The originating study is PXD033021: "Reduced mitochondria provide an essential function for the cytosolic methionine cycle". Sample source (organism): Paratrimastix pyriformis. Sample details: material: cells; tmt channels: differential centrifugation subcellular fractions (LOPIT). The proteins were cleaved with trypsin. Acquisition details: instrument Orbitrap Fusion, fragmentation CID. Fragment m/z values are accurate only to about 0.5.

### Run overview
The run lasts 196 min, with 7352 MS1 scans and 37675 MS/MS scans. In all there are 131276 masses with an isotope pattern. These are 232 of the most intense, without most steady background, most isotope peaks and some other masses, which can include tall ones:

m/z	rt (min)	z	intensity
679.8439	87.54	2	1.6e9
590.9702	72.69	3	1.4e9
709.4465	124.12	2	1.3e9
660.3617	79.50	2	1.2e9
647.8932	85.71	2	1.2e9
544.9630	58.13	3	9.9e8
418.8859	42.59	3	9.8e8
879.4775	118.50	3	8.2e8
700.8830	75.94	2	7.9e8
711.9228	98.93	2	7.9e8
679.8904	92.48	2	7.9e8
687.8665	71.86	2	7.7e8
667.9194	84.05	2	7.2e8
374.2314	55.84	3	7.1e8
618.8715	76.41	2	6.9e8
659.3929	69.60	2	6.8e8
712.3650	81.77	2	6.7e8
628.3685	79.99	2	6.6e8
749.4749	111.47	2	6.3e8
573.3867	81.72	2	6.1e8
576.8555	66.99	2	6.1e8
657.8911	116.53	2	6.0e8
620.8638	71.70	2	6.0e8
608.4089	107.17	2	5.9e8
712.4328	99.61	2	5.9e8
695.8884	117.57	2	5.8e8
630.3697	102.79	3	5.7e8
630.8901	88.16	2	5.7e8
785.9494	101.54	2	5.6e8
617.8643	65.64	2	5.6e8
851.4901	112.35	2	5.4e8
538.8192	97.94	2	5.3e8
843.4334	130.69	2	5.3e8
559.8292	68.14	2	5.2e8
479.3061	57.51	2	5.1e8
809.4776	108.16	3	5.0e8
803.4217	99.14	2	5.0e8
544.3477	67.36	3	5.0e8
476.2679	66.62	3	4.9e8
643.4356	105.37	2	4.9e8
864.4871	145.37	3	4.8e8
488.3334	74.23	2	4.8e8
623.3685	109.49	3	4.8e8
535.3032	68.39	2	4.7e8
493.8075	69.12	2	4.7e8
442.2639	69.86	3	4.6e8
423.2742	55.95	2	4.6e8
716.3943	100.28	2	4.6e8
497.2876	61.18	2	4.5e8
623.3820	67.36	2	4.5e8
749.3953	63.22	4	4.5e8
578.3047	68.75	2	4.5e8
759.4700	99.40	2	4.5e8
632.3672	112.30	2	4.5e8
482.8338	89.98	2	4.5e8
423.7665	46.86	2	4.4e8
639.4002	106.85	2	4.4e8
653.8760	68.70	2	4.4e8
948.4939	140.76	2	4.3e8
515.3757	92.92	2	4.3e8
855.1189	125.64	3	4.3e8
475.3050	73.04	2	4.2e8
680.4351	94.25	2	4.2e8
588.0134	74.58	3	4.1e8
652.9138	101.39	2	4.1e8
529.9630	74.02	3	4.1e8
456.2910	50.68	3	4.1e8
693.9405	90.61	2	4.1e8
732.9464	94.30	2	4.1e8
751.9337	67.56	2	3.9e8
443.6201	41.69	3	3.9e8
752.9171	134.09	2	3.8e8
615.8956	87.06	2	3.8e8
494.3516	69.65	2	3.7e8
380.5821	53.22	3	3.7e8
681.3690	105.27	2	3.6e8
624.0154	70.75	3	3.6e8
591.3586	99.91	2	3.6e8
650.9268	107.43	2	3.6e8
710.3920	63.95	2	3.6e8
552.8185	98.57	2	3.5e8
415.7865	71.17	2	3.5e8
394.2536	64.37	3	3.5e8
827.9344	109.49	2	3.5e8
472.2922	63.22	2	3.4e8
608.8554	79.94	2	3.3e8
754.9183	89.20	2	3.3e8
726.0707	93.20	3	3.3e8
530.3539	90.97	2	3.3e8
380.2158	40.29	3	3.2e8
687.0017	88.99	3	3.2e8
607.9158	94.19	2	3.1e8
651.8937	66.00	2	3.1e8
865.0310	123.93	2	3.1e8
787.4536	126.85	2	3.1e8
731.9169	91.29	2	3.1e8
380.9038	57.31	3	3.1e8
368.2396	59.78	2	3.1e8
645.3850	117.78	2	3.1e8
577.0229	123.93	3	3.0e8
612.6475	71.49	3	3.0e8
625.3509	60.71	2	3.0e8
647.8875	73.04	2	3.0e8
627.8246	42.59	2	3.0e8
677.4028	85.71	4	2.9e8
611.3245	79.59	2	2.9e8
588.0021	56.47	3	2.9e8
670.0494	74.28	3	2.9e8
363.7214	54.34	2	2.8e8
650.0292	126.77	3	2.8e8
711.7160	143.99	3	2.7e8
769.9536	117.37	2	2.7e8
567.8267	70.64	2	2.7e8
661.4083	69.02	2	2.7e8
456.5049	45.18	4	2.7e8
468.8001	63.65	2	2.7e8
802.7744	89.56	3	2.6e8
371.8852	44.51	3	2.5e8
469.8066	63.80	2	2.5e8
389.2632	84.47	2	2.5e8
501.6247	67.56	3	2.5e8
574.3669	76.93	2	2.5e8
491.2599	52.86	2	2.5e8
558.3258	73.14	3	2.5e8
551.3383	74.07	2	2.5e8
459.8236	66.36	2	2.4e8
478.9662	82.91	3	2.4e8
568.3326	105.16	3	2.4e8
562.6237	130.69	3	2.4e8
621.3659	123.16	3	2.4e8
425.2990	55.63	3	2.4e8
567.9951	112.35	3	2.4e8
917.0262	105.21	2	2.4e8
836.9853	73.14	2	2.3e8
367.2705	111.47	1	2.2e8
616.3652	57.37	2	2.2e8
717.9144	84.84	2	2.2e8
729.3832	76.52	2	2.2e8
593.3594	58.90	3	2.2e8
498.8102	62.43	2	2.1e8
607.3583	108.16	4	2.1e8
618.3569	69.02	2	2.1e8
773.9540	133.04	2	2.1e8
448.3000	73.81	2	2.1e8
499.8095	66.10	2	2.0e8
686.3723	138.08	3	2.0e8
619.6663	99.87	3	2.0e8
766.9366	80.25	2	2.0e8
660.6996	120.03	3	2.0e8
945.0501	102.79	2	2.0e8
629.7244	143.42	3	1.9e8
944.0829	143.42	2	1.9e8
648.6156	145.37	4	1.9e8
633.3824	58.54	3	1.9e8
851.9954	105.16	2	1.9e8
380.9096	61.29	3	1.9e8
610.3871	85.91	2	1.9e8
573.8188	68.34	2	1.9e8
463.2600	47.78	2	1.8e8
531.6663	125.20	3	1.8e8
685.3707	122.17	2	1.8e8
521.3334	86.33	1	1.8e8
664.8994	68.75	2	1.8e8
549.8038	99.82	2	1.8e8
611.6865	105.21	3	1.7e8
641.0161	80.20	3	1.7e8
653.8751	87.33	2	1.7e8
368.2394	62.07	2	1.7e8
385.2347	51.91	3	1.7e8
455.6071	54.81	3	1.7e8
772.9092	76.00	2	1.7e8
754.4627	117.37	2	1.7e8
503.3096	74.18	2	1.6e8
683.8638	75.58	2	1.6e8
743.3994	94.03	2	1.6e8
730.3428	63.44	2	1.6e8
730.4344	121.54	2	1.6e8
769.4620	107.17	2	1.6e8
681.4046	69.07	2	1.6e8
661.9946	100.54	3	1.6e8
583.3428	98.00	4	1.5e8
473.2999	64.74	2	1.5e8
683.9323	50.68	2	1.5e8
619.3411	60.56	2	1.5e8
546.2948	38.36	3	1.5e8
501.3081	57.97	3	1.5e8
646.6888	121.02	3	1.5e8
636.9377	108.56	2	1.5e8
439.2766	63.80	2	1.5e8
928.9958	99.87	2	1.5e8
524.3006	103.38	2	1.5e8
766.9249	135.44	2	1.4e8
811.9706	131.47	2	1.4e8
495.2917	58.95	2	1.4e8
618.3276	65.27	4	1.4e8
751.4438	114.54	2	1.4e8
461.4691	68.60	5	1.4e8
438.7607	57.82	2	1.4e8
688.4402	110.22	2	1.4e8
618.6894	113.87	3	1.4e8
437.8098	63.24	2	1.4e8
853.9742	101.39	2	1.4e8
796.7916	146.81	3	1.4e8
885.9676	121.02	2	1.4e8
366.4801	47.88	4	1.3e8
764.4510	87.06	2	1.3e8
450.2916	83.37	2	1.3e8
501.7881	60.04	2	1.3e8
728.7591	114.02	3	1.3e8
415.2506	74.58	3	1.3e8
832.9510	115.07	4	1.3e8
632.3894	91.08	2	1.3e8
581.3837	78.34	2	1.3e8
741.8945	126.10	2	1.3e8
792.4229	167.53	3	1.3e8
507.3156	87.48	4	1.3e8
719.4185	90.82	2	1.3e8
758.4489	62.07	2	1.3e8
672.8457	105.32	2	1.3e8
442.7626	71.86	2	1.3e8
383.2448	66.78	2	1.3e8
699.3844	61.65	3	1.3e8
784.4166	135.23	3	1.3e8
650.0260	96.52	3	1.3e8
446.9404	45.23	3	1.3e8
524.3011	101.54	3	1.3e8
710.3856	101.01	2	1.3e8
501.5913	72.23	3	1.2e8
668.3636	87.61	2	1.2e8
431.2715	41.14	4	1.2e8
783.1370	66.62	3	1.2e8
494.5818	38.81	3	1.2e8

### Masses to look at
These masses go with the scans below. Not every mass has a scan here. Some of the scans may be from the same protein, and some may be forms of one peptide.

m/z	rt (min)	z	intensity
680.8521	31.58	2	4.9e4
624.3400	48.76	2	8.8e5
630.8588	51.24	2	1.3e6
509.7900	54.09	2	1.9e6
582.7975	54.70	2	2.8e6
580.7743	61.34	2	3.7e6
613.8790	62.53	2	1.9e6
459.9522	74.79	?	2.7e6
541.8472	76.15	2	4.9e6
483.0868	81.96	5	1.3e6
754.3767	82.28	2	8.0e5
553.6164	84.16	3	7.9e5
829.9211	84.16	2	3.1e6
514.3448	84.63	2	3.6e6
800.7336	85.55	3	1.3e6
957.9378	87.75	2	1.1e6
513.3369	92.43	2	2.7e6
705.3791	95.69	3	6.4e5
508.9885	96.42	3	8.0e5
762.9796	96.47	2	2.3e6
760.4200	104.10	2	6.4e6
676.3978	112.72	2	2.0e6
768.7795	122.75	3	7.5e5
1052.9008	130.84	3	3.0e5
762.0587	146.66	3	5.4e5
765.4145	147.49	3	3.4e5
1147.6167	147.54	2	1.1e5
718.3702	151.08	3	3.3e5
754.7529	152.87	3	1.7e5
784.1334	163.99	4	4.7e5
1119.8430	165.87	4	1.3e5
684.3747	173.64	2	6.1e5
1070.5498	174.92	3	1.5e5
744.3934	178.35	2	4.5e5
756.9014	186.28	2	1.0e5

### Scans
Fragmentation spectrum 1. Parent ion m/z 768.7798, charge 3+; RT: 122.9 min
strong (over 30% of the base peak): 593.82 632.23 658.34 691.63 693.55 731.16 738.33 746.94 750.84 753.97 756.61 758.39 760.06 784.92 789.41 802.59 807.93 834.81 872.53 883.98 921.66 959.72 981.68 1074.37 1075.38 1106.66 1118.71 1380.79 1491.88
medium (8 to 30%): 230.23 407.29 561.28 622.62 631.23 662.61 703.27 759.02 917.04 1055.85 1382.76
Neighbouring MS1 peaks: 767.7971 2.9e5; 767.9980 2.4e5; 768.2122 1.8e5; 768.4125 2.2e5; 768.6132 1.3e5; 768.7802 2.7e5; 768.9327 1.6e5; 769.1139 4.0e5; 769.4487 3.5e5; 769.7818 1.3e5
Candidates, best first:
  [TMT6plex]-LLK[TMT6plex]PFEEAEVETALTR, probability 0.99
Source protein: Myb-like domain-containing protein (PAPYR_1903, A0ABQ8UVJ3)
Labelled peaks: 407.29 = b3++ | 561.28 = y5+ | 593.82 = b6++ | 658.34 = b7++ | 758.39 = b9++ | 789.41 = y7+ | 807.93 = b10++ | 872.53 = b11++ | 981.68 = y15++ | 1118.71 = y10+ | 1491.88 = y13+

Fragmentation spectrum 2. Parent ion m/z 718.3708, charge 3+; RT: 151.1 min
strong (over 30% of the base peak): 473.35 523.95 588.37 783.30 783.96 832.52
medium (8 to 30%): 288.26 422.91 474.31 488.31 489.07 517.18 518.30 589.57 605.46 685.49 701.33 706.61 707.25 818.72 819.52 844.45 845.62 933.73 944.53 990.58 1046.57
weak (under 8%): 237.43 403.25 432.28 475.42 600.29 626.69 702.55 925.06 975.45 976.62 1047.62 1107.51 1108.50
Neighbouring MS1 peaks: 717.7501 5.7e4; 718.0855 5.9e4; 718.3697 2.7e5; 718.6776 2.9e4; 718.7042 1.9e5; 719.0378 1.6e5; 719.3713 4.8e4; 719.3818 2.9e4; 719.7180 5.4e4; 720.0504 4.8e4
Candidates, best first:
  [TMT6plex]-TTPALMMAYDQLANDLR, probability 0.99
Source protein: Nucleolar RNA-associated family protein (PAPYR_12486, A0ABQ8U1U5)
Labelled peaks: 288.26 = y2+ | 403.25 = y3+ | 422.91 = b6++ | 432.28 = b2+ | 488.31 = b7++ | 517.18 = y4+ | 518.30 = y4+ M+1 | 523.95 = b8++ | 588.37 = y5+ | 600.29 = b4+ | 605.46 = b9++ | 685.49 = a5+ | 701.33 = y6+ | 783.30 = b12++ | 844.45 = b6+ | 845.62 = b6+ M+1 | 933.73 = b15++ | 944.53 = y8+ | 975.45 = b7+ | 1046.57 = b8+ | 1047.62 = b8+ M+1 | 1107.51 = y9+

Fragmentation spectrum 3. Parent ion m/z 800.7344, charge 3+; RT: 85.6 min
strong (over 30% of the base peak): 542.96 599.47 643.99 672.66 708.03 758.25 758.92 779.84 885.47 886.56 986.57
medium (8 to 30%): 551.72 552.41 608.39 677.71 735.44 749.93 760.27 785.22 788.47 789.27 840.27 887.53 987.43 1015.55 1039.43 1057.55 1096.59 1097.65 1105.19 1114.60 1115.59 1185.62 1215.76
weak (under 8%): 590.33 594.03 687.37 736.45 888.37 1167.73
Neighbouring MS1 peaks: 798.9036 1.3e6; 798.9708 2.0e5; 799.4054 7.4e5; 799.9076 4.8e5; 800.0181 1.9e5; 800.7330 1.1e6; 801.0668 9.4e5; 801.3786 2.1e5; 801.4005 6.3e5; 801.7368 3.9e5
Candidates, best first:
  [TMT6plex]-QAEEAEQSLAGATPEQDGLAR, probability 0.99
Source protein: Coiled-coil domain-containing protein 22 homolog (PAPYR_5025, A0ABQ8UIC3)
Labelled peaks: 608.39 = b9++ | 643.99 = b10++ | 672.66 = b11++ | 687.37 = b4+ | 708.03 = b12++ | 758.25 = b13++ or b5+ | 788.47 = y7+ | 885.47 = y8+ | 886.56 = y8+ M+1 | 986.57 = y9+ | 987.43 = y9+ M+1 | 1015.55 = b7+ | 1057.55 = y10+ | 1096.59 = y11-H2O+ | 1097.65 = y11-H2O+ M+1 | 1114.60 = y11+ | 1167.73 = y12-H2O+ | 1185.62 = y12+ | 1215.76 = b9+

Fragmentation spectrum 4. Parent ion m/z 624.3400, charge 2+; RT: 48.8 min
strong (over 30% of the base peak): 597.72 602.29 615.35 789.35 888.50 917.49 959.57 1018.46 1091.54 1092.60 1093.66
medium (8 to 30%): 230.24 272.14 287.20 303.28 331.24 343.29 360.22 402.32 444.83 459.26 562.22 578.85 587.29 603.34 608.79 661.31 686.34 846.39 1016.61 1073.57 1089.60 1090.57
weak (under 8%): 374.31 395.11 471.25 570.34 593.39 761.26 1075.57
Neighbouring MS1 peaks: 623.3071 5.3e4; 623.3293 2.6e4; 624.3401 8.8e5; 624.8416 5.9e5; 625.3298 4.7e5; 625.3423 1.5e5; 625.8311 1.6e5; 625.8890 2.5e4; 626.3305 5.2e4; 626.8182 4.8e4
Candidates, best first:
  [TMT6plex]-TAC[Carbamidomethyl]VQVAGGR, probability 0.99
Source protein: 5'-3' exoribonuclease 1 (PAPYR_3247, A0ABQ8UN46)
Labelled peaks: 230.24 = y5++ | 272.14 = y3-NH3+ | 303.28 = a1+ | 331.24 = b1+ | 360.22 = y4+ | 374.31 = a2+ | 402.32 = b2+ | 459.26 = y5+ | 562.22 = b3+ | 570.34 = y6-NH3+ | 587.29 = y6+ | 615.35 = parent-H2O++ | 661.31 = b4+ | 686.34 = y7+ | 789.35 = b5+ | 846.39 = y8+ | 888.50 = b6+ | 917.49 = y9+ | 959.57 = b7+ | 1016.61 = b8+ | 1073.57 = b9+

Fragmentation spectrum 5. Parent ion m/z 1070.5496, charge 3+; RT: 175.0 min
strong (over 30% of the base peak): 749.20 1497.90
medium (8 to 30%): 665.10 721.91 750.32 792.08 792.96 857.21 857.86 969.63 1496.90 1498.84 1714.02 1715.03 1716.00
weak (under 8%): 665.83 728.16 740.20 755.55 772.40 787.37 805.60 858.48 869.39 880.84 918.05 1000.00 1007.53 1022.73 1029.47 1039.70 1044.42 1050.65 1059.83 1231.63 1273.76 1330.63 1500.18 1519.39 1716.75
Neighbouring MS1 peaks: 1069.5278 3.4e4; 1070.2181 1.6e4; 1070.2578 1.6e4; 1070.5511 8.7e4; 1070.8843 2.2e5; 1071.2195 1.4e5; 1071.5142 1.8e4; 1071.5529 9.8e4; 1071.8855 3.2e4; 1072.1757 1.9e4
Candidates, best first:
  [TMT6plex]-LEEWLEANDLTGLPPAVDQGWTADALR, probability 0.60
Source protein: Myb-like domain-containing protein (PAPYR_1903, A0ABQ8UVJ3), if the peptide is right
Labelled peaks: 721.91 = b10++ | 749.20 = y14++ | 787.37 = b4+ | 805.60 = y15++ | 857.86 = b13++ | 1029.47 = b6+ | 1039.70 = b17++ | 1231.63 = y11+ | 1273.76 = b21-H2O++ | 1496.90 = y14+ | 1714.02 = b13+

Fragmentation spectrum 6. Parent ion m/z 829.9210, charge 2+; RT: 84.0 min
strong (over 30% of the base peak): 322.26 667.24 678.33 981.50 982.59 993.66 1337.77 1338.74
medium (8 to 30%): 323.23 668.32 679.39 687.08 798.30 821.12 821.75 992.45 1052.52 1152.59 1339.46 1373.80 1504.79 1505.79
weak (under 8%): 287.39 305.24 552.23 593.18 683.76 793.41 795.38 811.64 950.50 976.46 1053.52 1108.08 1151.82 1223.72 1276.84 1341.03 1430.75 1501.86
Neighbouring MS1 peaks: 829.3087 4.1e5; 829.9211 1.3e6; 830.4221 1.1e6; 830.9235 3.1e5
Candidates, best first:
  [TMT6plex]-GPPADQADAVADFR, probability 0.99
Source protein: Nucleolar RNA-associated family protein (PAPYR_12486, A0ABQ8U1U5)
Labelled peaks: 287.39 = b1+ | 305.24 = y2-NH3+ | 322.26 = y2+ | 552.23 = b4+ | 667.24 = b5+ | 668.32 = b5+ M+1 | 678.33 = y6+ | 687.08 = y13++ | 793.41 = y7+ | 795.38 = b6+ | 821.12 = parent-H2O++ | 821.75 = parent-NH3++ | 981.50 = b8+ | 992.45 = y9+ | 1052.52 = b9+ | 1053.52 = b9+ M+1 | 1151.82 = b10+ | 1337.77 = b12+

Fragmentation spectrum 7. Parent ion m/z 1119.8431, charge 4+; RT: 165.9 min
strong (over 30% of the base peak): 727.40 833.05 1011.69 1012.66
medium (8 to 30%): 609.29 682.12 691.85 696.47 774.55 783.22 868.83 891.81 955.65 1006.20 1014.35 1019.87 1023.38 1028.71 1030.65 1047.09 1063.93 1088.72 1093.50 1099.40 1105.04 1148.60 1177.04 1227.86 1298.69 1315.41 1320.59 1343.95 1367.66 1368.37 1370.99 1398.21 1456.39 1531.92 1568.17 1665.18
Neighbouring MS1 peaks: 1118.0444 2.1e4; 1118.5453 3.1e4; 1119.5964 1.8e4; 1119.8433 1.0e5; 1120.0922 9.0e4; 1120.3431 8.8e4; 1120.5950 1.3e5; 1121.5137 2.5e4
Candidates, best first:
  [TMT6plex]-GWAAPLDPATTAALVASQAASAVAQQQQQQQQQQQQAAK[TMT6plex] picked at isotope +1, probability 0.60
Source protein: Serine/threonine-protein phosphatase (PAPYR_3750, A0ABQ8UTG4), if the peptide is right
Labelled peaks: 774.55 = y5+ | 833.05 = b15++ | 1011.69 = b19++ | 1030.65 = y7+ | 1047.09 = b20++ | 1148.60 = y18++ | 1227.86 = y20++ | 1370.99 = y23++

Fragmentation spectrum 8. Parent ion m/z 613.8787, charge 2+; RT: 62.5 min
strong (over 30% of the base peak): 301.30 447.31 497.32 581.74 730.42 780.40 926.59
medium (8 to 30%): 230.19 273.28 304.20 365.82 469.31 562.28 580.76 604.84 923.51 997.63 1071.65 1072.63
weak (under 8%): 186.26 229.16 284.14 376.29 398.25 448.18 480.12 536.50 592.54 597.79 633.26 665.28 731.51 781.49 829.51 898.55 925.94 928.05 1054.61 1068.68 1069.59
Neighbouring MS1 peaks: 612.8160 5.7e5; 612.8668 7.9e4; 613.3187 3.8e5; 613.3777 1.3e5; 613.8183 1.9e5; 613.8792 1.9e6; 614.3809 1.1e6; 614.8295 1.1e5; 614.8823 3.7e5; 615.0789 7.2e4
Candidates, best first:
  [TMT6plex]-APVPADAK[TMT6plex], probability 0.99
Source protein: Nucleolar RNA-associated family protein (PAPYR_12486, A0ABQ8U1U5)
Labelled peaks: 273.28 = a1+ | 301.30 = b1+ | 365.82 = y5++ | 376.29 = y1+ | 398.25 = b2+ | 447.31 = y2+ | 448.18 = y2+ M+1 | 469.31 = a3+ | 497.32 = b3+ | 562.28 = y3+ | 604.84 = parent-H2O++ | 633.26 = y4+ | 665.28 = b5+ | 730.42 = y5+ | 731.51 = y5+ M+1 | 780.40 = b6+ | 781.49 = b6+ M+1 | 829.51 = y6+ | 926.59 = y7+

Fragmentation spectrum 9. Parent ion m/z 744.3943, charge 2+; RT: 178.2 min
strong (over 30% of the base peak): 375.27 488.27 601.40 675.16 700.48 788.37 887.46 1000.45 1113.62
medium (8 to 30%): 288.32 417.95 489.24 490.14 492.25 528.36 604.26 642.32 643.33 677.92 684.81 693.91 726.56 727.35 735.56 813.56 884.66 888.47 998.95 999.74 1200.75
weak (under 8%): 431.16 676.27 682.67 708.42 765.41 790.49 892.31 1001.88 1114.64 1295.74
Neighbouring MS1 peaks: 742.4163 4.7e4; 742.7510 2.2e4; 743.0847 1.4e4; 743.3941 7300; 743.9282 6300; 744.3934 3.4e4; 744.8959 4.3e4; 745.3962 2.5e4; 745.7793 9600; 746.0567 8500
Candidates, best first:
  [Acetyl]-MEDADAIVLLSLR, probability 0.99
Source protein: Coiled-coil domain-containing protein 22 homolog (PAPYR_5025, A0ABQ8UIC3)
Labelled peaks: 288.32 = y2+ | 375.27 = y3+ | 417.95 = b3+ | 488.27 = y4+ | 601.40 = y5+ | 604.26 = b5+ | 675.16 = b6+ | 676.27 = b6+ M+1 | 682.67 = y6-H2O+ | 700.48 = y6+ | 735.56 = parent-H2O++ | 788.37 = b7+ | 813.56 = y7+ | 884.66 = y8+ | 887.46 = b8+ | 888.47 = b8+ M+1 | 999.74 = y9+ | 1000.45 = b9+ | 1113.62 = b10+ | 1114.64 = b10+ M+1 | 1200.75 = b11+ | 1295.74 = b12-H2O+

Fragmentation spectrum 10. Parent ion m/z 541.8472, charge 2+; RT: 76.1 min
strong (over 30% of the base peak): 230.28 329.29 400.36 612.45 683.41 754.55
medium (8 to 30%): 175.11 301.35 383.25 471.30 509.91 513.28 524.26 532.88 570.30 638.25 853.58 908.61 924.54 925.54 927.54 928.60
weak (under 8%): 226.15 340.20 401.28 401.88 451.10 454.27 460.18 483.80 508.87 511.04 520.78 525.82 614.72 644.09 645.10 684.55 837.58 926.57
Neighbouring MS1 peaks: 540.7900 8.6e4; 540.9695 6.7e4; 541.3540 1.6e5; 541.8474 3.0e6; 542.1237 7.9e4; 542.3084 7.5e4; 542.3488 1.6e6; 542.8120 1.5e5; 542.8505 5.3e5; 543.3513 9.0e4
Candidates, best first:
  [TMT6plex]-VALVAPGAR, probability 0.99
Source protein: Uncharacterized protein (PAPYR_3699, A0ABQ8URE9)
Labelled peaks: 175.11 = y1+ | 301.35 = a1+ | 329.29 = b1+ | 383.25 = y4-NH3+ or b2-NH3+ | 400.36 = b2+ or y4+ | 454.27 = y5-NH3+ | 471.30 = y5+ | 513.28 = b3+ | 532.88 = parent-H2O++ | 570.30 = y6+ | 612.45 = b4+ | 683.41 = y7+ | 684.55 = y7+ M+1 | 754.55 = y8+ | 837.58 = b7+ | 908.61 = b8+

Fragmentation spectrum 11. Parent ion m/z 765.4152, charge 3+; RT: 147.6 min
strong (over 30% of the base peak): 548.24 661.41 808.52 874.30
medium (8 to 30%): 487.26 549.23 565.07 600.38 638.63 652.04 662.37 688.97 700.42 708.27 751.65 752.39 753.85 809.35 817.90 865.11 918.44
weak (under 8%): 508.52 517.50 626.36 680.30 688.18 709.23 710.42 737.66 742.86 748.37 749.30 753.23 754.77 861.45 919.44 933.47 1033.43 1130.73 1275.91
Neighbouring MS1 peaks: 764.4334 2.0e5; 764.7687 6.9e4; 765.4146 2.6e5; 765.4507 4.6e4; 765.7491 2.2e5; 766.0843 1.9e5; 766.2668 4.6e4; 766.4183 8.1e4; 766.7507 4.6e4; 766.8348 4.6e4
Candidates, best first:
  [TMT6plex]-SLC[Carbamidomethyl]INDTLETGSILPYLR, probability 0.90
Source protein: UPF0528 protein (PAPYR_4569, A0ABQ8UP72)
Labelled peaks: 548.24 = y4+ | 549.23 = y4+ M+1 | 638.63 = b9++ | 661.41 = y5+ | 662.37 = y5+ M+1 | 688.97 = b10++ | 708.27 = b11-H2O++ | 808.52 = b13-H2O++ | 817.90 = b13++ | 861.45 = y7+ | 865.11 = b14-H2O++ | 874.30 = b14++ | 918.44 = y8+ | 1033.43 = b7+

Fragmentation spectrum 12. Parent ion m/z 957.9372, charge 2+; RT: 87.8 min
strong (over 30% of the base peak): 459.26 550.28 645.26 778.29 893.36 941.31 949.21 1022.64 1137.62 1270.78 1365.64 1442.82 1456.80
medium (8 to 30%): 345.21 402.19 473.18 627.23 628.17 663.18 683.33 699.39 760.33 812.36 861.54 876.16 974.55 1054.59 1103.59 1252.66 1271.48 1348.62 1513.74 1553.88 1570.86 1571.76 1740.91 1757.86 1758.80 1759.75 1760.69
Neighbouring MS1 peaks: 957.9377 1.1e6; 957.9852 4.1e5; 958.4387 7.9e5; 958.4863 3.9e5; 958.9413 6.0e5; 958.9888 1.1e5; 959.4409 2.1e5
Candidates, best first:
  [TMT6plex]-NDGFDDENNDYIVR, probability 0.99
Source protein: dual-specificity kinase (PAPYR_1970, A0ABQ8USH9)
Labelled peaks: 459.26 = b2+ | 550.28 = y4+ | 627.23 = y10++ | 645.26 = b4-H2O+ | 663.18 = b4+ | 760.33 = b5-H2O+ | 778.29 = b5+ | 893.36 = y7+ or b6+ | 949.21 = parent-H2O++ | 1022.64 = y8+ | 1137.62 = y9+ | 1252.66 = y10+ | 1348.62 = b10-NH3+ | 1365.64 = b10+ | 1456.80 = y12+ | 1553.88 = y13-H2O+ | 1571.76 = y13+ | 1740.91 = b13+

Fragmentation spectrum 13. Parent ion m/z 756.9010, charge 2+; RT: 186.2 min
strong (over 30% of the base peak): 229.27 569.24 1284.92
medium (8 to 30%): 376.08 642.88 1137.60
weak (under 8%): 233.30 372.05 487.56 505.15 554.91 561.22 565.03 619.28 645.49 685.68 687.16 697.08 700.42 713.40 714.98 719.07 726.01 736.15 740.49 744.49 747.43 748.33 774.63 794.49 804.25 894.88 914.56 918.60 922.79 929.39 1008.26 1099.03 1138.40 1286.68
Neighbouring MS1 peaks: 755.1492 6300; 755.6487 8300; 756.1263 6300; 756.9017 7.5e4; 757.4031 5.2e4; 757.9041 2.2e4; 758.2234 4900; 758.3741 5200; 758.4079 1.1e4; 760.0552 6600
Candidates, best first:
  [TMT6plex]-FQELFNEFPL, probability 0.99
Source protein: Serine/threonine-protein phosphatase (PAPYR_3750, A0ABQ8UTG4)
Labelled peaks: 229.27 = y2+ | 376.08 = y3+ | 619.28 = y5+ | 747.43 = b4+ | 1137.60 = b7+

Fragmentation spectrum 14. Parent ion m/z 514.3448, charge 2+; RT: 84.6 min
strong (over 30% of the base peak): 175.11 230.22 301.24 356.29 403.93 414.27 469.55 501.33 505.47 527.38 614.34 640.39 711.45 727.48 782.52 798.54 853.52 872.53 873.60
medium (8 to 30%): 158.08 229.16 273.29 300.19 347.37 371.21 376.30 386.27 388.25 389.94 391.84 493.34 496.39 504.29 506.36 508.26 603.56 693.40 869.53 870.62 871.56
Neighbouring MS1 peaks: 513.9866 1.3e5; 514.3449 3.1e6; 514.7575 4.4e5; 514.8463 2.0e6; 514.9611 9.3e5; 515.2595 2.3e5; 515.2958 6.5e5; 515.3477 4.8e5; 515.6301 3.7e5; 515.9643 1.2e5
Candidates, best first:
  [TMT6plex]-AILIAAAR, probability 0.99
Source protein: Nucleolar RNA-associated family protein (PAPYR_12486, A0ABQ8U1U5)
Labelled peaks: 158.08 = y1-NH3+ | 175.11 = y1+ | 229.16 = y2-NH3+ | 273.29 = a1+ | 300.19 = y3-NH3+ | 301.24 = b1+ | 371.21 = y4-NH3+ | 386.27 = a2+ | 388.25 = y4+ | 414.27 = b2+ | 501.33 = y5+ | 505.47 = parent-H2O++ | 527.38 = b3+ | 614.34 = y6+ | 640.39 = b4+ | 693.40 = b5-H2O+ | 711.45 = b5+ | 727.48 = y7+ | 782.52 = b6+ | 853.52 = b7+

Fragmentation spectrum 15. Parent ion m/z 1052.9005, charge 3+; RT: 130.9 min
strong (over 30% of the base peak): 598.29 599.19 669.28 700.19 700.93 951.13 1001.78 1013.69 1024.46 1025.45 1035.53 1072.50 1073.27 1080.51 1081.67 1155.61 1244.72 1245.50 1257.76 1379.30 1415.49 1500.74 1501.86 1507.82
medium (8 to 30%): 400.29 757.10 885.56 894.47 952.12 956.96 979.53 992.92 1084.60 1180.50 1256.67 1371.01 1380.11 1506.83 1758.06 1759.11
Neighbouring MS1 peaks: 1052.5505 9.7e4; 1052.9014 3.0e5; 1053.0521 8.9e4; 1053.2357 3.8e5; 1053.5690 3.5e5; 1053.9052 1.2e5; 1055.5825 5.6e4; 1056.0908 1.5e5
Candidates, best first:
  [TMT6plex]-VAPGDEK[TMT6plex]EDLGSMLTAAPLVTETTPR, probability 0.90
Source protein: Serine/threonine-protein phosphatase (PAPYR_3750, A0ABQ8UTG4)
Labelled peaks: 400.29 = b2+ | 669.28 = b5+ | 700.19 = b9++ | 757.10 = b10++ | 885.56 = b13-H2O++ | 894.47 = b13++ | 951.13 = b14++ | 1001.78 = b15++ or y19++ | 1013.69 = y9+ | 1072.50 = b17++ | 1084.60 = y10+ | 1155.61 = y11+ or b7+ | 1180.50 = y20++ | 1244.72 = y21++ | 1256.67 = y12+ | 1379.30 = y24++ | 1500.74 = y14+ | 1501.86 = y14+ M+1 | 1758.06 = y17+ | 1759.11 = y17+ M+1

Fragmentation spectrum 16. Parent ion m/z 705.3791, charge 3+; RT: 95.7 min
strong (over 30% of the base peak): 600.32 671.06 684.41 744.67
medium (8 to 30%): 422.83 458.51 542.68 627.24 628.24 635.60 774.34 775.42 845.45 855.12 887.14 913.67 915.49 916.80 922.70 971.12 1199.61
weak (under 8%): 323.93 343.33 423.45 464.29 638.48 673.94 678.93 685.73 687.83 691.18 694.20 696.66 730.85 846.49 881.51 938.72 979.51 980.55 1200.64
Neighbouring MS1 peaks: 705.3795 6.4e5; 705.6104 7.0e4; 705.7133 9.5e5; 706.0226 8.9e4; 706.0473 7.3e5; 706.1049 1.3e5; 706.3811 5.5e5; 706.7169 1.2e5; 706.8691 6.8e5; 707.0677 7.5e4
Candidates, best first:
  [TMT6plex]-PHPLLGAPADAAFPEEPR, probability 0.99
Source protein: Nucleolar RNA-associated family protein (PAPYR_12486, A0ABQ8U1U5)
Labelled peaks: 422.83 = b6++ | 458.51 = b7++ | 464.29 = b2+ | 542.68 = b9++ or y10-H2O++ | 600.32 = y11++ or b10++ | 627.24 = y5+ | 628.24 = y5+ M+1 | 635.60 = b11++ | 671.06 = b12++ | 744.67 = b13++ | 774.34 = y6+ | 775.42 = y6+ M+1 | 845.45 = y7+ | 846.49 = y7+ M+1 | 915.49 = b7+ | 1199.61 = y11+ | 1200.64 = y11+ M+1

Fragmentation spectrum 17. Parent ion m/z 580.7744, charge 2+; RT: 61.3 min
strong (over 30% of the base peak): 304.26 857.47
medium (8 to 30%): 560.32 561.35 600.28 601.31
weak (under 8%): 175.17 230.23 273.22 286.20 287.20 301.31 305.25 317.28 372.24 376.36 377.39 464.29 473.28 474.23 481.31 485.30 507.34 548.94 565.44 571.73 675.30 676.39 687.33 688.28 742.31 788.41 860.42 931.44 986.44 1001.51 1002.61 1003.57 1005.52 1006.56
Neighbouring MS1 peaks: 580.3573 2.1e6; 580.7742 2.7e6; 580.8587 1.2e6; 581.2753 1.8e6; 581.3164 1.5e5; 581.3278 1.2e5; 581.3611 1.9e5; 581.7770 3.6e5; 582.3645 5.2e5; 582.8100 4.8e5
Candidates, best first:
  [TMT6plex]-SFDYDER, probability 0.98
Source protein: Mitochondrial Rho GTPase 1 (PAPYR_2826, A0ABQ8UR30)
Labelled peaks: 175.17 = y1+ | 286.20 = y2-H2O+ | 287.20 = y2-NH3+ | 304.26 = y2+ | 317.28 = b1+ | 464.29 = b2+ | 571.73 = parent-H2O++ | 742.31 = b4+ | 857.47 = b5+ | 986.44 = b6+

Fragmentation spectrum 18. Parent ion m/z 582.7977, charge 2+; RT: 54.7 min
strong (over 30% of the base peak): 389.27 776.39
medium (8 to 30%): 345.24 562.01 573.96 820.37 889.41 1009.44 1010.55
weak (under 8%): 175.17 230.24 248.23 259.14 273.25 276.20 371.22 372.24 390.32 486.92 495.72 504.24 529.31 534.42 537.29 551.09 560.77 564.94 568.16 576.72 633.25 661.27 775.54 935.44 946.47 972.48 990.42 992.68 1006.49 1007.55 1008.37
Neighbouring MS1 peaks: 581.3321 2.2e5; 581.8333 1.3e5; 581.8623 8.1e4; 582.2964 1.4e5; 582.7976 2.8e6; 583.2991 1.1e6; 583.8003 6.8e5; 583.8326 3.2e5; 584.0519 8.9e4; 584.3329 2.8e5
Candidates, best first:
  [TMT6plex]-DGC[Carbamidomethyl]VDITR, probability 0.99
Source protein: Nucleolar RNA-associated family protein (PAPYR_12486, A0ABQ8U1U5)
Labelled peaks: 175.17 = y1+ | 259.14 = y2-NH3+ | 276.20 = y2+ | 345.24 = b1+ | 371.22 = y3-H2O+ | 389.27 = y3+ | 390.32 = y3+ M+1 | 573.96 = parent-H2O++ | 661.27 = b4+ | 776.39 = b5+ | 820.37 = y7+ | 889.41 = b6+ | 972.48 = b7-H2O+ | 990.42 = b7+

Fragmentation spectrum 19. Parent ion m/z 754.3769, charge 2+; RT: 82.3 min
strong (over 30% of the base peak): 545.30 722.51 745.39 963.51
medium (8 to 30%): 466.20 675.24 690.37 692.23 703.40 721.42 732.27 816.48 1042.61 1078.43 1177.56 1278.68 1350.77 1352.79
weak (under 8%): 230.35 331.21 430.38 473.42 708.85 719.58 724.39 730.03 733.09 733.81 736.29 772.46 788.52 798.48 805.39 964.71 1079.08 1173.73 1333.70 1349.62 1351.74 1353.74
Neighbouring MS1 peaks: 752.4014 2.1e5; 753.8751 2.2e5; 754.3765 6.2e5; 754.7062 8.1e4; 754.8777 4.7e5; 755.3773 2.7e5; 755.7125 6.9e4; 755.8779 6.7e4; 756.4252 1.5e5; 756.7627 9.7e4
Candidates, best first:
  [TMT6plex]-TVDGTLPEMC[Carbamidomethyl]R, probability 0.99
Source protein: Serine/threonine-protein phosphatase (PAPYR_3750, A0ABQ8UTG4)
Labelled peaks: 331.21 = b1+ | 430.38 = b2+ | 466.20 = y3+ | 473.42 = y8-H2O++ | 545.30 = b3+ | 675.24 = y5-NH3+ | 692.23 = y5+ | 703.40 = b5+ | 745.39 = parent-H2O++ | 788.52 = a6+ | 798.48 = b6-H2O+ | 805.39 = y6+ | 816.48 = b6+ | 963.51 = y8+ | 1042.61 = b8+ | 1078.43 = y9+ | 1173.73 = b9+ | 1177.56 = y10+ | 1333.70 = b10+

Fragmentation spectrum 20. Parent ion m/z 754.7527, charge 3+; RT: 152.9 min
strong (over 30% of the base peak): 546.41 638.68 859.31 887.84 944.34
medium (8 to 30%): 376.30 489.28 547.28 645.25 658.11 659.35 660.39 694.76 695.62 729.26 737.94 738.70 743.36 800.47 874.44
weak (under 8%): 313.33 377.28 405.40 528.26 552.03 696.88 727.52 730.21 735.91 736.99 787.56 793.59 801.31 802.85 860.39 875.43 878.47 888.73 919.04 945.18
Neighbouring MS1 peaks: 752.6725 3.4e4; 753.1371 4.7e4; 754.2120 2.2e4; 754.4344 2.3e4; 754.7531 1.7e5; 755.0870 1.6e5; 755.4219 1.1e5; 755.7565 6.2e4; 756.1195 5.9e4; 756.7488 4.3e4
Candidates, best first:
  [TMT6plex]-EAEVAATMGDALSQLGLK[TMT6plex], probability 0.99
Source protein: G-patch domain (PAPYR_1244, A0ABQ8USG9)
Labelled peaks: 376.30 = y1+ | 377.28 = y1+ M+1 | 489.28 = y2+ | 528.26 = y3-H2O+ | 546.41 = y3+ | 547.28 = y3+ M+1 | 638.68 = b11++ | 658.11 = b4+ | 659.35 = y4+ | 660.39 = y4+ M+1 | 694.76 = b12++ | 729.26 = b5+ | 738.70 = b13++ | 787.56 = y5+ | 800.47 = b6+ | 801.31 = b6+ M+1 | 859.31 = b15++ | 874.44 = y6+ | 875.43 = y6+ M+1 | 878.47 = b16-H2O++ | 887.84 = b16++ | 944.34 = b17++

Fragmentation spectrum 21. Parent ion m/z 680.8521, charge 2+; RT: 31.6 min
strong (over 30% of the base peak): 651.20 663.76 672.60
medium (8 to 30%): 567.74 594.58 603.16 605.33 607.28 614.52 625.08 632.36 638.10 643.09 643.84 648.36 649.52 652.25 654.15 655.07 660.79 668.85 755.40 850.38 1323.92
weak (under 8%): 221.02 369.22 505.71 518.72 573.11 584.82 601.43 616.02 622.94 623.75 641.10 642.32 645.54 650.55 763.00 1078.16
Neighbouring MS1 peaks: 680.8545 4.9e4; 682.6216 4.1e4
Candidates, best first: unidentified

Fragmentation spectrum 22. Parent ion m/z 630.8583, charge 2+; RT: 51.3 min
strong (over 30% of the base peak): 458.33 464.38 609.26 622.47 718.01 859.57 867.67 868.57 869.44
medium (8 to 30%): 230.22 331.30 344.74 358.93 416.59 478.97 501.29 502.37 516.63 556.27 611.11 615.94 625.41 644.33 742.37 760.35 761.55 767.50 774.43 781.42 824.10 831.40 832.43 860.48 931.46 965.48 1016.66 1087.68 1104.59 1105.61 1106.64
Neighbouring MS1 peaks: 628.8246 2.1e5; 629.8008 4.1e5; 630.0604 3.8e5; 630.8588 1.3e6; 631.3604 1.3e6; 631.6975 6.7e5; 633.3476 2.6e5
Candidates, best first:
  [TMT6plex]-TAQTEALAAR, probability 0.90
Source protein: 5'-3' exoribonuclease 1 (PAPYR_3247, A0ABQ8UN46)
Labelled peaks: 331.30 = b1+ | 501.29 = y5+ | 502.37 = a3+ | 742.37 = b5-H2O+ | 760.35 = b5+ | 831.40 = b6+ | 859.57 = y8+ | 860.48 = y8+ M+1

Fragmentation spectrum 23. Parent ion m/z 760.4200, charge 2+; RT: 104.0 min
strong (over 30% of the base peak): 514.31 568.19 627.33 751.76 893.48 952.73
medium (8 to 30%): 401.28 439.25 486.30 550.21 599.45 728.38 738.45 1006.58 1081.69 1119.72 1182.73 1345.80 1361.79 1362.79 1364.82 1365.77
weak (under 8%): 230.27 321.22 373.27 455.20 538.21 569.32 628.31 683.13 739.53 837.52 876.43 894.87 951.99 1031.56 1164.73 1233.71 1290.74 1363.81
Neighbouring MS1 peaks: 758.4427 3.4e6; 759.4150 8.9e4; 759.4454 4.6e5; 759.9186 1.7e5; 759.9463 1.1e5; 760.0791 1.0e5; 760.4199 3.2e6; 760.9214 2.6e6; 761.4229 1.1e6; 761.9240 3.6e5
Candidates, best first:
  [TMT6plex]-GNLLPLDETYR, probability 0.99
Source protein: Nuclear RNA export factor (PAPYR_4148, A0ABQ8UQD8)
Labelled peaks: 321.22 = y2-NH3+ | 373.27 = a2+ | 401.28 = b2+ | 439.25 = y3+ | 486.30 = a3+ | 514.31 = b3+ | 550.21 = y4-H2O+ | 568.19 = y4+ | 569.32 = y4+ M+1 | 599.45 = a4+ | 627.33 = b4+ | 628.31 = b4+ M+1 | 751.76 = parent-H2O++ | 837.52 = b6+ | 876.43 = y7-NH3+ | 893.48 = y7+ | 952.73 = b7+ | 1006.58 = y8+ | 1081.69 = b8+ | 1119.72 = y9+ | 1164.73 = b9-H2O+ | 1182.73 = b9+ | 1233.71 = y10+ | 1345.80 = b10+

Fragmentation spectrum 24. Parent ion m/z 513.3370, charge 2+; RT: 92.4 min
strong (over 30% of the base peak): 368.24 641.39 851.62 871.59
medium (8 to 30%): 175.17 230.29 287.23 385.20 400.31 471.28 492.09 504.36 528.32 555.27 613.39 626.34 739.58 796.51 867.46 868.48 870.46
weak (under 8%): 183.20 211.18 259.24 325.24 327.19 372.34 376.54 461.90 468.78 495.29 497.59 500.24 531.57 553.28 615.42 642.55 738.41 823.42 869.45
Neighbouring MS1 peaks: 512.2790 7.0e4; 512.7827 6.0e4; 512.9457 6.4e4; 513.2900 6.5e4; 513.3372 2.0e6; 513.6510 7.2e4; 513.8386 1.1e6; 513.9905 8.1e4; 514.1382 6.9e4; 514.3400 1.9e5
Candidates, best first:
  [TMT6plex]-GLAGLPLR, probability 0.99
Source protein: Nucleolar RNA-associated family protein (PAPYR_12486, A0ABQ8U1U5)
Labelled peaks: 175.17 = y1+ | 259.24 = a1+ | 287.23 = b1+ | 368.24 = y3-NH3+ | 372.34 = a2+ | 385.20 = y3+ | 400.31 = b2+ | 471.28 = b3+ | 500.24 = a4+ | 504.36 = parent-H2O++ | 528.32 = b4+ | 555.27 = y5+ | 613.39 = a5+ | 626.34 = y6+ | 641.39 = b5+ | 642.55 = b5+ M+1 | 738.41 = b6+ | 739.58 = y7+ | 851.62 = b7+

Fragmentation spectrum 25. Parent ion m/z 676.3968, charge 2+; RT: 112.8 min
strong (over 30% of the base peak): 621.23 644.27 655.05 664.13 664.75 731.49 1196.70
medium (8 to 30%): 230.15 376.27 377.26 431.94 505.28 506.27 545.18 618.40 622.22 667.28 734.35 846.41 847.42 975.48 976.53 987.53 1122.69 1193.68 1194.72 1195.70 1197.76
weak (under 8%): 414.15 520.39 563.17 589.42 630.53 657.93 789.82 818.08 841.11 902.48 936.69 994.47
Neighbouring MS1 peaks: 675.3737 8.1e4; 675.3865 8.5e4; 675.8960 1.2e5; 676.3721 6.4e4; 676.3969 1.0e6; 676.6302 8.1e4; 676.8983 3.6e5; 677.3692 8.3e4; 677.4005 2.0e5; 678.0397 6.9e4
Candidates, best first:
  [TMT6plex]-FEDLIEK[TMT6plex], probability 0.99
Source protein: dual-specificity kinase (PAPYR_1970, A0ABQ8USH9)
Labelled peaks: 376.27 = y1+ | 377.26 = b1+ | 505.28 = y2+ | 506.27 = b2+ | 618.40 = y3+ | 621.23 = b3+ | 622.22 = b3+ M+1 | 667.28 = parent-H2O++ | 731.49 = y4+ | 734.35 = b4+ | 846.41 = y5+ | 847.42 = b5+ | 975.48 = y6+ | 976.53 = b6+

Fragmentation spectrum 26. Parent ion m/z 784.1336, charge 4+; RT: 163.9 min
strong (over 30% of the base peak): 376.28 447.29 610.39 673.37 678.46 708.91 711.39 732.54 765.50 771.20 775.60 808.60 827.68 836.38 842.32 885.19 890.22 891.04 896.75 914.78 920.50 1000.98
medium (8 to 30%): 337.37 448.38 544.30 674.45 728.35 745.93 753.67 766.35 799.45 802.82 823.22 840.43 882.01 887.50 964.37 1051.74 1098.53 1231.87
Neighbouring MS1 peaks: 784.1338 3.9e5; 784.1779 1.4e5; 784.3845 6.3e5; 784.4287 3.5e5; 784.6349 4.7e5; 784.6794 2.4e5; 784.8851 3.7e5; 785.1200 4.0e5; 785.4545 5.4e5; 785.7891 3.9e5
Candidates, best first: unidentified

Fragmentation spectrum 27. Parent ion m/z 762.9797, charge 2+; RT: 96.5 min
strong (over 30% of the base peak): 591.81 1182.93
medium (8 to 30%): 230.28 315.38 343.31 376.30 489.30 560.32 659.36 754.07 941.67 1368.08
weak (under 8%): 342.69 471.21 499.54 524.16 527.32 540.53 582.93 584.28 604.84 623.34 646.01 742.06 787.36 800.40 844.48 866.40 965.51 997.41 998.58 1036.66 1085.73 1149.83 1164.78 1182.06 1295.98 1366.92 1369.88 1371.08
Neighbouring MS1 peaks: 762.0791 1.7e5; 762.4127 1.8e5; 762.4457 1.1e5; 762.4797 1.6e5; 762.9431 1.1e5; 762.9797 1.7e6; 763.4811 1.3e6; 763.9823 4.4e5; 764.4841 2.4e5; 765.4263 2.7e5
Candidates, best first:
  [TMT6plex]-LPSGPGQVALK[TMT6plex], probability 0.99
Source protein: Protein OS9-like domain-containing protein (PAPYR_7043, A0ABQ8UHT5)
Labelled peaks: 315.38 = a1+ | 343.31 = b1+ | 376.30 = y1+ | 489.30 = y2+ | 527.32 = b3+ | 560.32 = y3+ | 582.93 = y10-H2O++ | 584.28 = b4+ | 591.81 = y10++ | 659.36 = y4+ | 754.07 = parent-H2O++ | 866.40 = b7+ | 941.67 = y7+ | 965.51 = b8+ | 998.58 = y8+ | 1036.66 = b9+ | 1085.73 = y9+ | 1149.83 = b10+ | 1164.78 = y10-H2O+ | 1182.93 = y10+

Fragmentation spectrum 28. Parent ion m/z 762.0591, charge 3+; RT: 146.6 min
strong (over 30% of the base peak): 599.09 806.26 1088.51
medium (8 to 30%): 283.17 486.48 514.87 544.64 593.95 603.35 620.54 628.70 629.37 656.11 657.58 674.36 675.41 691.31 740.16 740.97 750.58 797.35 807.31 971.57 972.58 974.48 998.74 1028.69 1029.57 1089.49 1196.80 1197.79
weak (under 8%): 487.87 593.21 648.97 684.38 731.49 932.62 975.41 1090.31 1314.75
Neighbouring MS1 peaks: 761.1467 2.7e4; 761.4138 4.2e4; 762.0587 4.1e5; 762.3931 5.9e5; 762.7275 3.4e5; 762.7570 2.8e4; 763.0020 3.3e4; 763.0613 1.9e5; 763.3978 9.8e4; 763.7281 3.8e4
Candidates, best first:
  [TMT6plex]-SMGWDPANPAGPSLASLLDR, probability 0.90
Source protein: START domain-containing protein (PAPYR_4934, A0ABQ8UIT5)
Labelled peaks: 486.48 = y9++ | 487.87 = b7++ | 514.87 = y10++ | 593.21 = b9++ | 599.09 = y12++ | 603.35 = y5+ | 628.70 = b10++ | 656.11 = y13++ | 657.58 = b11++ | 674.36 = y6+ | 691.31 = b4+ | 740.16 = y15++ | 797.35 = y16++ or b14-H2O++ | 806.26 = b14++ or b5+ | 932.62 = b17-H2O++ | 971.57 = y9+ | 972.58 = y9+ M+1 | 974.48 = b7+ | 975.41 = b7+ M+1 | 1028.69 = y10+ | 1029.57 = y10+ M+1 | 1088.51 = b8+ | 1089.49 = b8+ M+1 | 1196.80 = y12+ | 1197.79 = y12+ M+1

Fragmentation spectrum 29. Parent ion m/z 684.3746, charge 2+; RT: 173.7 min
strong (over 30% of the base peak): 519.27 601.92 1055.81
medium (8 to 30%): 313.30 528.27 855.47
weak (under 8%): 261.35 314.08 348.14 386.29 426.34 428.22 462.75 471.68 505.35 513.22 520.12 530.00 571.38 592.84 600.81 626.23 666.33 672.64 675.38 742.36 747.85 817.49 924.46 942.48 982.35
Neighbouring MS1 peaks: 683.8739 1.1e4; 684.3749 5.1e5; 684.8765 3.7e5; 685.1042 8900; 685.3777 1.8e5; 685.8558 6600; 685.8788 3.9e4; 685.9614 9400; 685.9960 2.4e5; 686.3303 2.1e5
Candidates, best first: none found

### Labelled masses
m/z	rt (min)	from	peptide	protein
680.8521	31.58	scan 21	no label	-
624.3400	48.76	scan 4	[TMT6plex]-TAC[Carbamidomethyl]VQVAGGR	5'-3' exoribonuclease 1 (A0ABQ8UN46)
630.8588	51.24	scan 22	[TMT6plex]-TAQTEALAAR	5'-3' exoribonuclease 1 (A0ABQ8UN46)
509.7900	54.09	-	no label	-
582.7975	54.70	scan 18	[TMT6plex]-DGC[Carbamidomethyl]VDITR	Nucleolar RNA-associated family protein (A0ABQ8U1U5)
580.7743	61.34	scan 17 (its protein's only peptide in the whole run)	[TMT6plex]-SFDYDER	Mitochondrial Rho GTPase 1 (A0ABQ8UR30) (rests on one peptide)
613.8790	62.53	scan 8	[TMT6plex]-APVPADAK[TMT6plex]	Nucleolar RNA-associated family protein (A0ABQ8U1U5)
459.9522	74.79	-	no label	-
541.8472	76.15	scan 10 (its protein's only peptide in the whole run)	[TMT6plex]-VALVAPGAR	Uncharacterized protein (A0ABQ8URE9) (rests on one peptide)
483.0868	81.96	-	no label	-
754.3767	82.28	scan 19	[TMT6plex]-TVDGTLPEMC[Carbamidomethyl]R	Serine/threonine-protein phosphatase (A0ABQ8UTG4)
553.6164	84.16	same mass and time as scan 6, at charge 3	[TMT6plex]-GPPADQADAVADFR	Nucleolar RNA-associated family protein (A0ABQ8U1U5)
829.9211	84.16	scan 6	[TMT6plex]-GPPADQADAVADFR	Nucleolar RNA-associated family protein (A0ABQ8U1U5)
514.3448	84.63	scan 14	[TMT6plex]-AILIAAAR	Nucleolar RNA-associated family protein (A0ABQ8U1U5)
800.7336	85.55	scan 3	[TMT6plex]-QAEEAEQSLAGATPEQDGLAR	Coiled-coil domain-containing protein 22 homolog (A0ABQ8UIC3)
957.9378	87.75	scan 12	[TMT6plex]-NDGFDDENNDYIVR	dual-specificity kinase (A0ABQ8USH9)
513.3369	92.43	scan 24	[TMT6plex]-GLAGLPLR	Nucleolar RNA-associated family protein (A0ABQ8U1U5)
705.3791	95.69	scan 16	[TMT6plex]-PHPLLGAPADAAFPEEPR	Nucleolar RNA-associated family protein (A0ABQ8U1U5)
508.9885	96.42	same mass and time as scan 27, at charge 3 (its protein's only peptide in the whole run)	[TMT6plex]-LPSGPGQVALK[TMT6plex]	Protein OS9-like domain-containing protein (A0ABQ8UHT5) (rests on one peptide)
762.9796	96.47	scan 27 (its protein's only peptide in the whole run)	[TMT6plex]-LPSGPGQVALK[TMT6plex]	Protein OS9-like domain-containing protein (A0ABQ8UHT5) (rests on one peptide)
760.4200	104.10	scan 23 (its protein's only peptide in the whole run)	[TMT6plex]-GNLLPLDETYR	Nuclear RNA export factor (A0ABQ8UQD8) (rests on one peptide)
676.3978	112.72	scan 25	[TMT6plex]-FEDLIEK[TMT6plex]	dual-specificity kinase (A0ABQ8USH9)
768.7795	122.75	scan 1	[TMT6plex]-LLK[TMT6plex]PFEEAEVETALTR	Myb-like domain-containing protein (A0ABQ8UVJ3)
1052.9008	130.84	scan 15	[TMT6plex]-VAPGDEK[TMT6plex]EDLGSMLTAAPLVTETTPR	Serine/threonine-protein phosphatase (A0ABQ8UTG4)
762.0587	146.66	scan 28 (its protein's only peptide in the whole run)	[TMT6plex]-SMGWDPANPAGPSLASLLDR	START domain-containing protein (A0ABQ8UIT5) (rests on one peptide)
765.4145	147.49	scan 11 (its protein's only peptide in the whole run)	[TMT6plex]-SLC[Carbamidomethyl]INDTLETGSILPYLR	UPF0528 protein (A0ABQ8UP72) (rests on one peptide)
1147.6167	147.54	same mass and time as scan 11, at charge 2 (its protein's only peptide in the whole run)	[TMT6plex]-SLC[Carbamidomethyl]INDTLETGSILPYLR	UPF0528 protein (A0ABQ8UP72) (rests on one peptide)
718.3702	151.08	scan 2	[TMT6plex]-TTPALMMAYDQLANDLR	Nucleolar RNA-associated family protein (A0ABQ8U1U5)
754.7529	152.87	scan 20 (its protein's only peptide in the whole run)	[TMT6plex]-EAEVAATMGDALSQLGLK[TMT6plex]	G-patch domain (A0ABQ8USG9) (rests on one peptide)
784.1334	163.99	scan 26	no label	-
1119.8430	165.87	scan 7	[TMT6plex]-GWAAPLDPATTAALVASQAASAVAQQQQQQQQQQQQAAK[TMT6plex] picked at isotope +1 (uncertain)	Serine/threonine-protein phosphatase (A0ABQ8UTG4), if the peptide is right
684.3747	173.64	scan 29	no label	-
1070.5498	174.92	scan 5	[TMT6plex]-LEEWLEANDLTGLPPAVDQGWTADALR (uncertain)	Myb-like domain-containing protein (A0ABQ8UVJ3), if the peptide is right
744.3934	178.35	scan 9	[Acetyl]-MEDADAIVLLSLR	Coiled-coil domain-containing protein 22 homolog (A0ABQ8UIC3)
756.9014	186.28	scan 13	[TMT6plex]-FQELFNEFPL	Serine/threonine-protein phosphatase (A0ABQ8UTG4)

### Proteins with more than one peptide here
- Scans 2, 6, 8, 14, 16, 18 and 24: 7 peptides of Nucleolar RNA-associated family protein (PAPYR_12486, A0ABQ8U1U5). These scans cover residues 547-554, 748-761, 875-899, 920-937, 1000-1007 and 1385-1392 of its 1499 residues.
- Scans 3 and 9: 2 peptides of Coiled-coil domain-containing protein 22 homolog (PAPYR_5025, A0ABQ8UIC3). These scans cover residues 1-13 and 319-339 of its 583 residues.
- Scans 4 and 22: 2 peptides of 5'-3' exoribonuclease 1 (PAPYR_3247, A0ABQ8UN46). These scans cover residues 682-691 and 906-915 of its 1953 residues.
- Scans 12 and 25: 2 peptides of dual-specificity kinase (PAPYR_1970, A0ABQ8USH9). These scans cover residues 147-160 and 458-464 of its 870 residues.
- Scans 13, 15 and 19: 3 peptides of Serine/threonine-protein phosphatase (PAPYR_3750, A0ABQ8UTG4). These scans cover residues 361-386, 985-995 and 1281-1290 of its 1645 residues. Scan 7 may belong here too.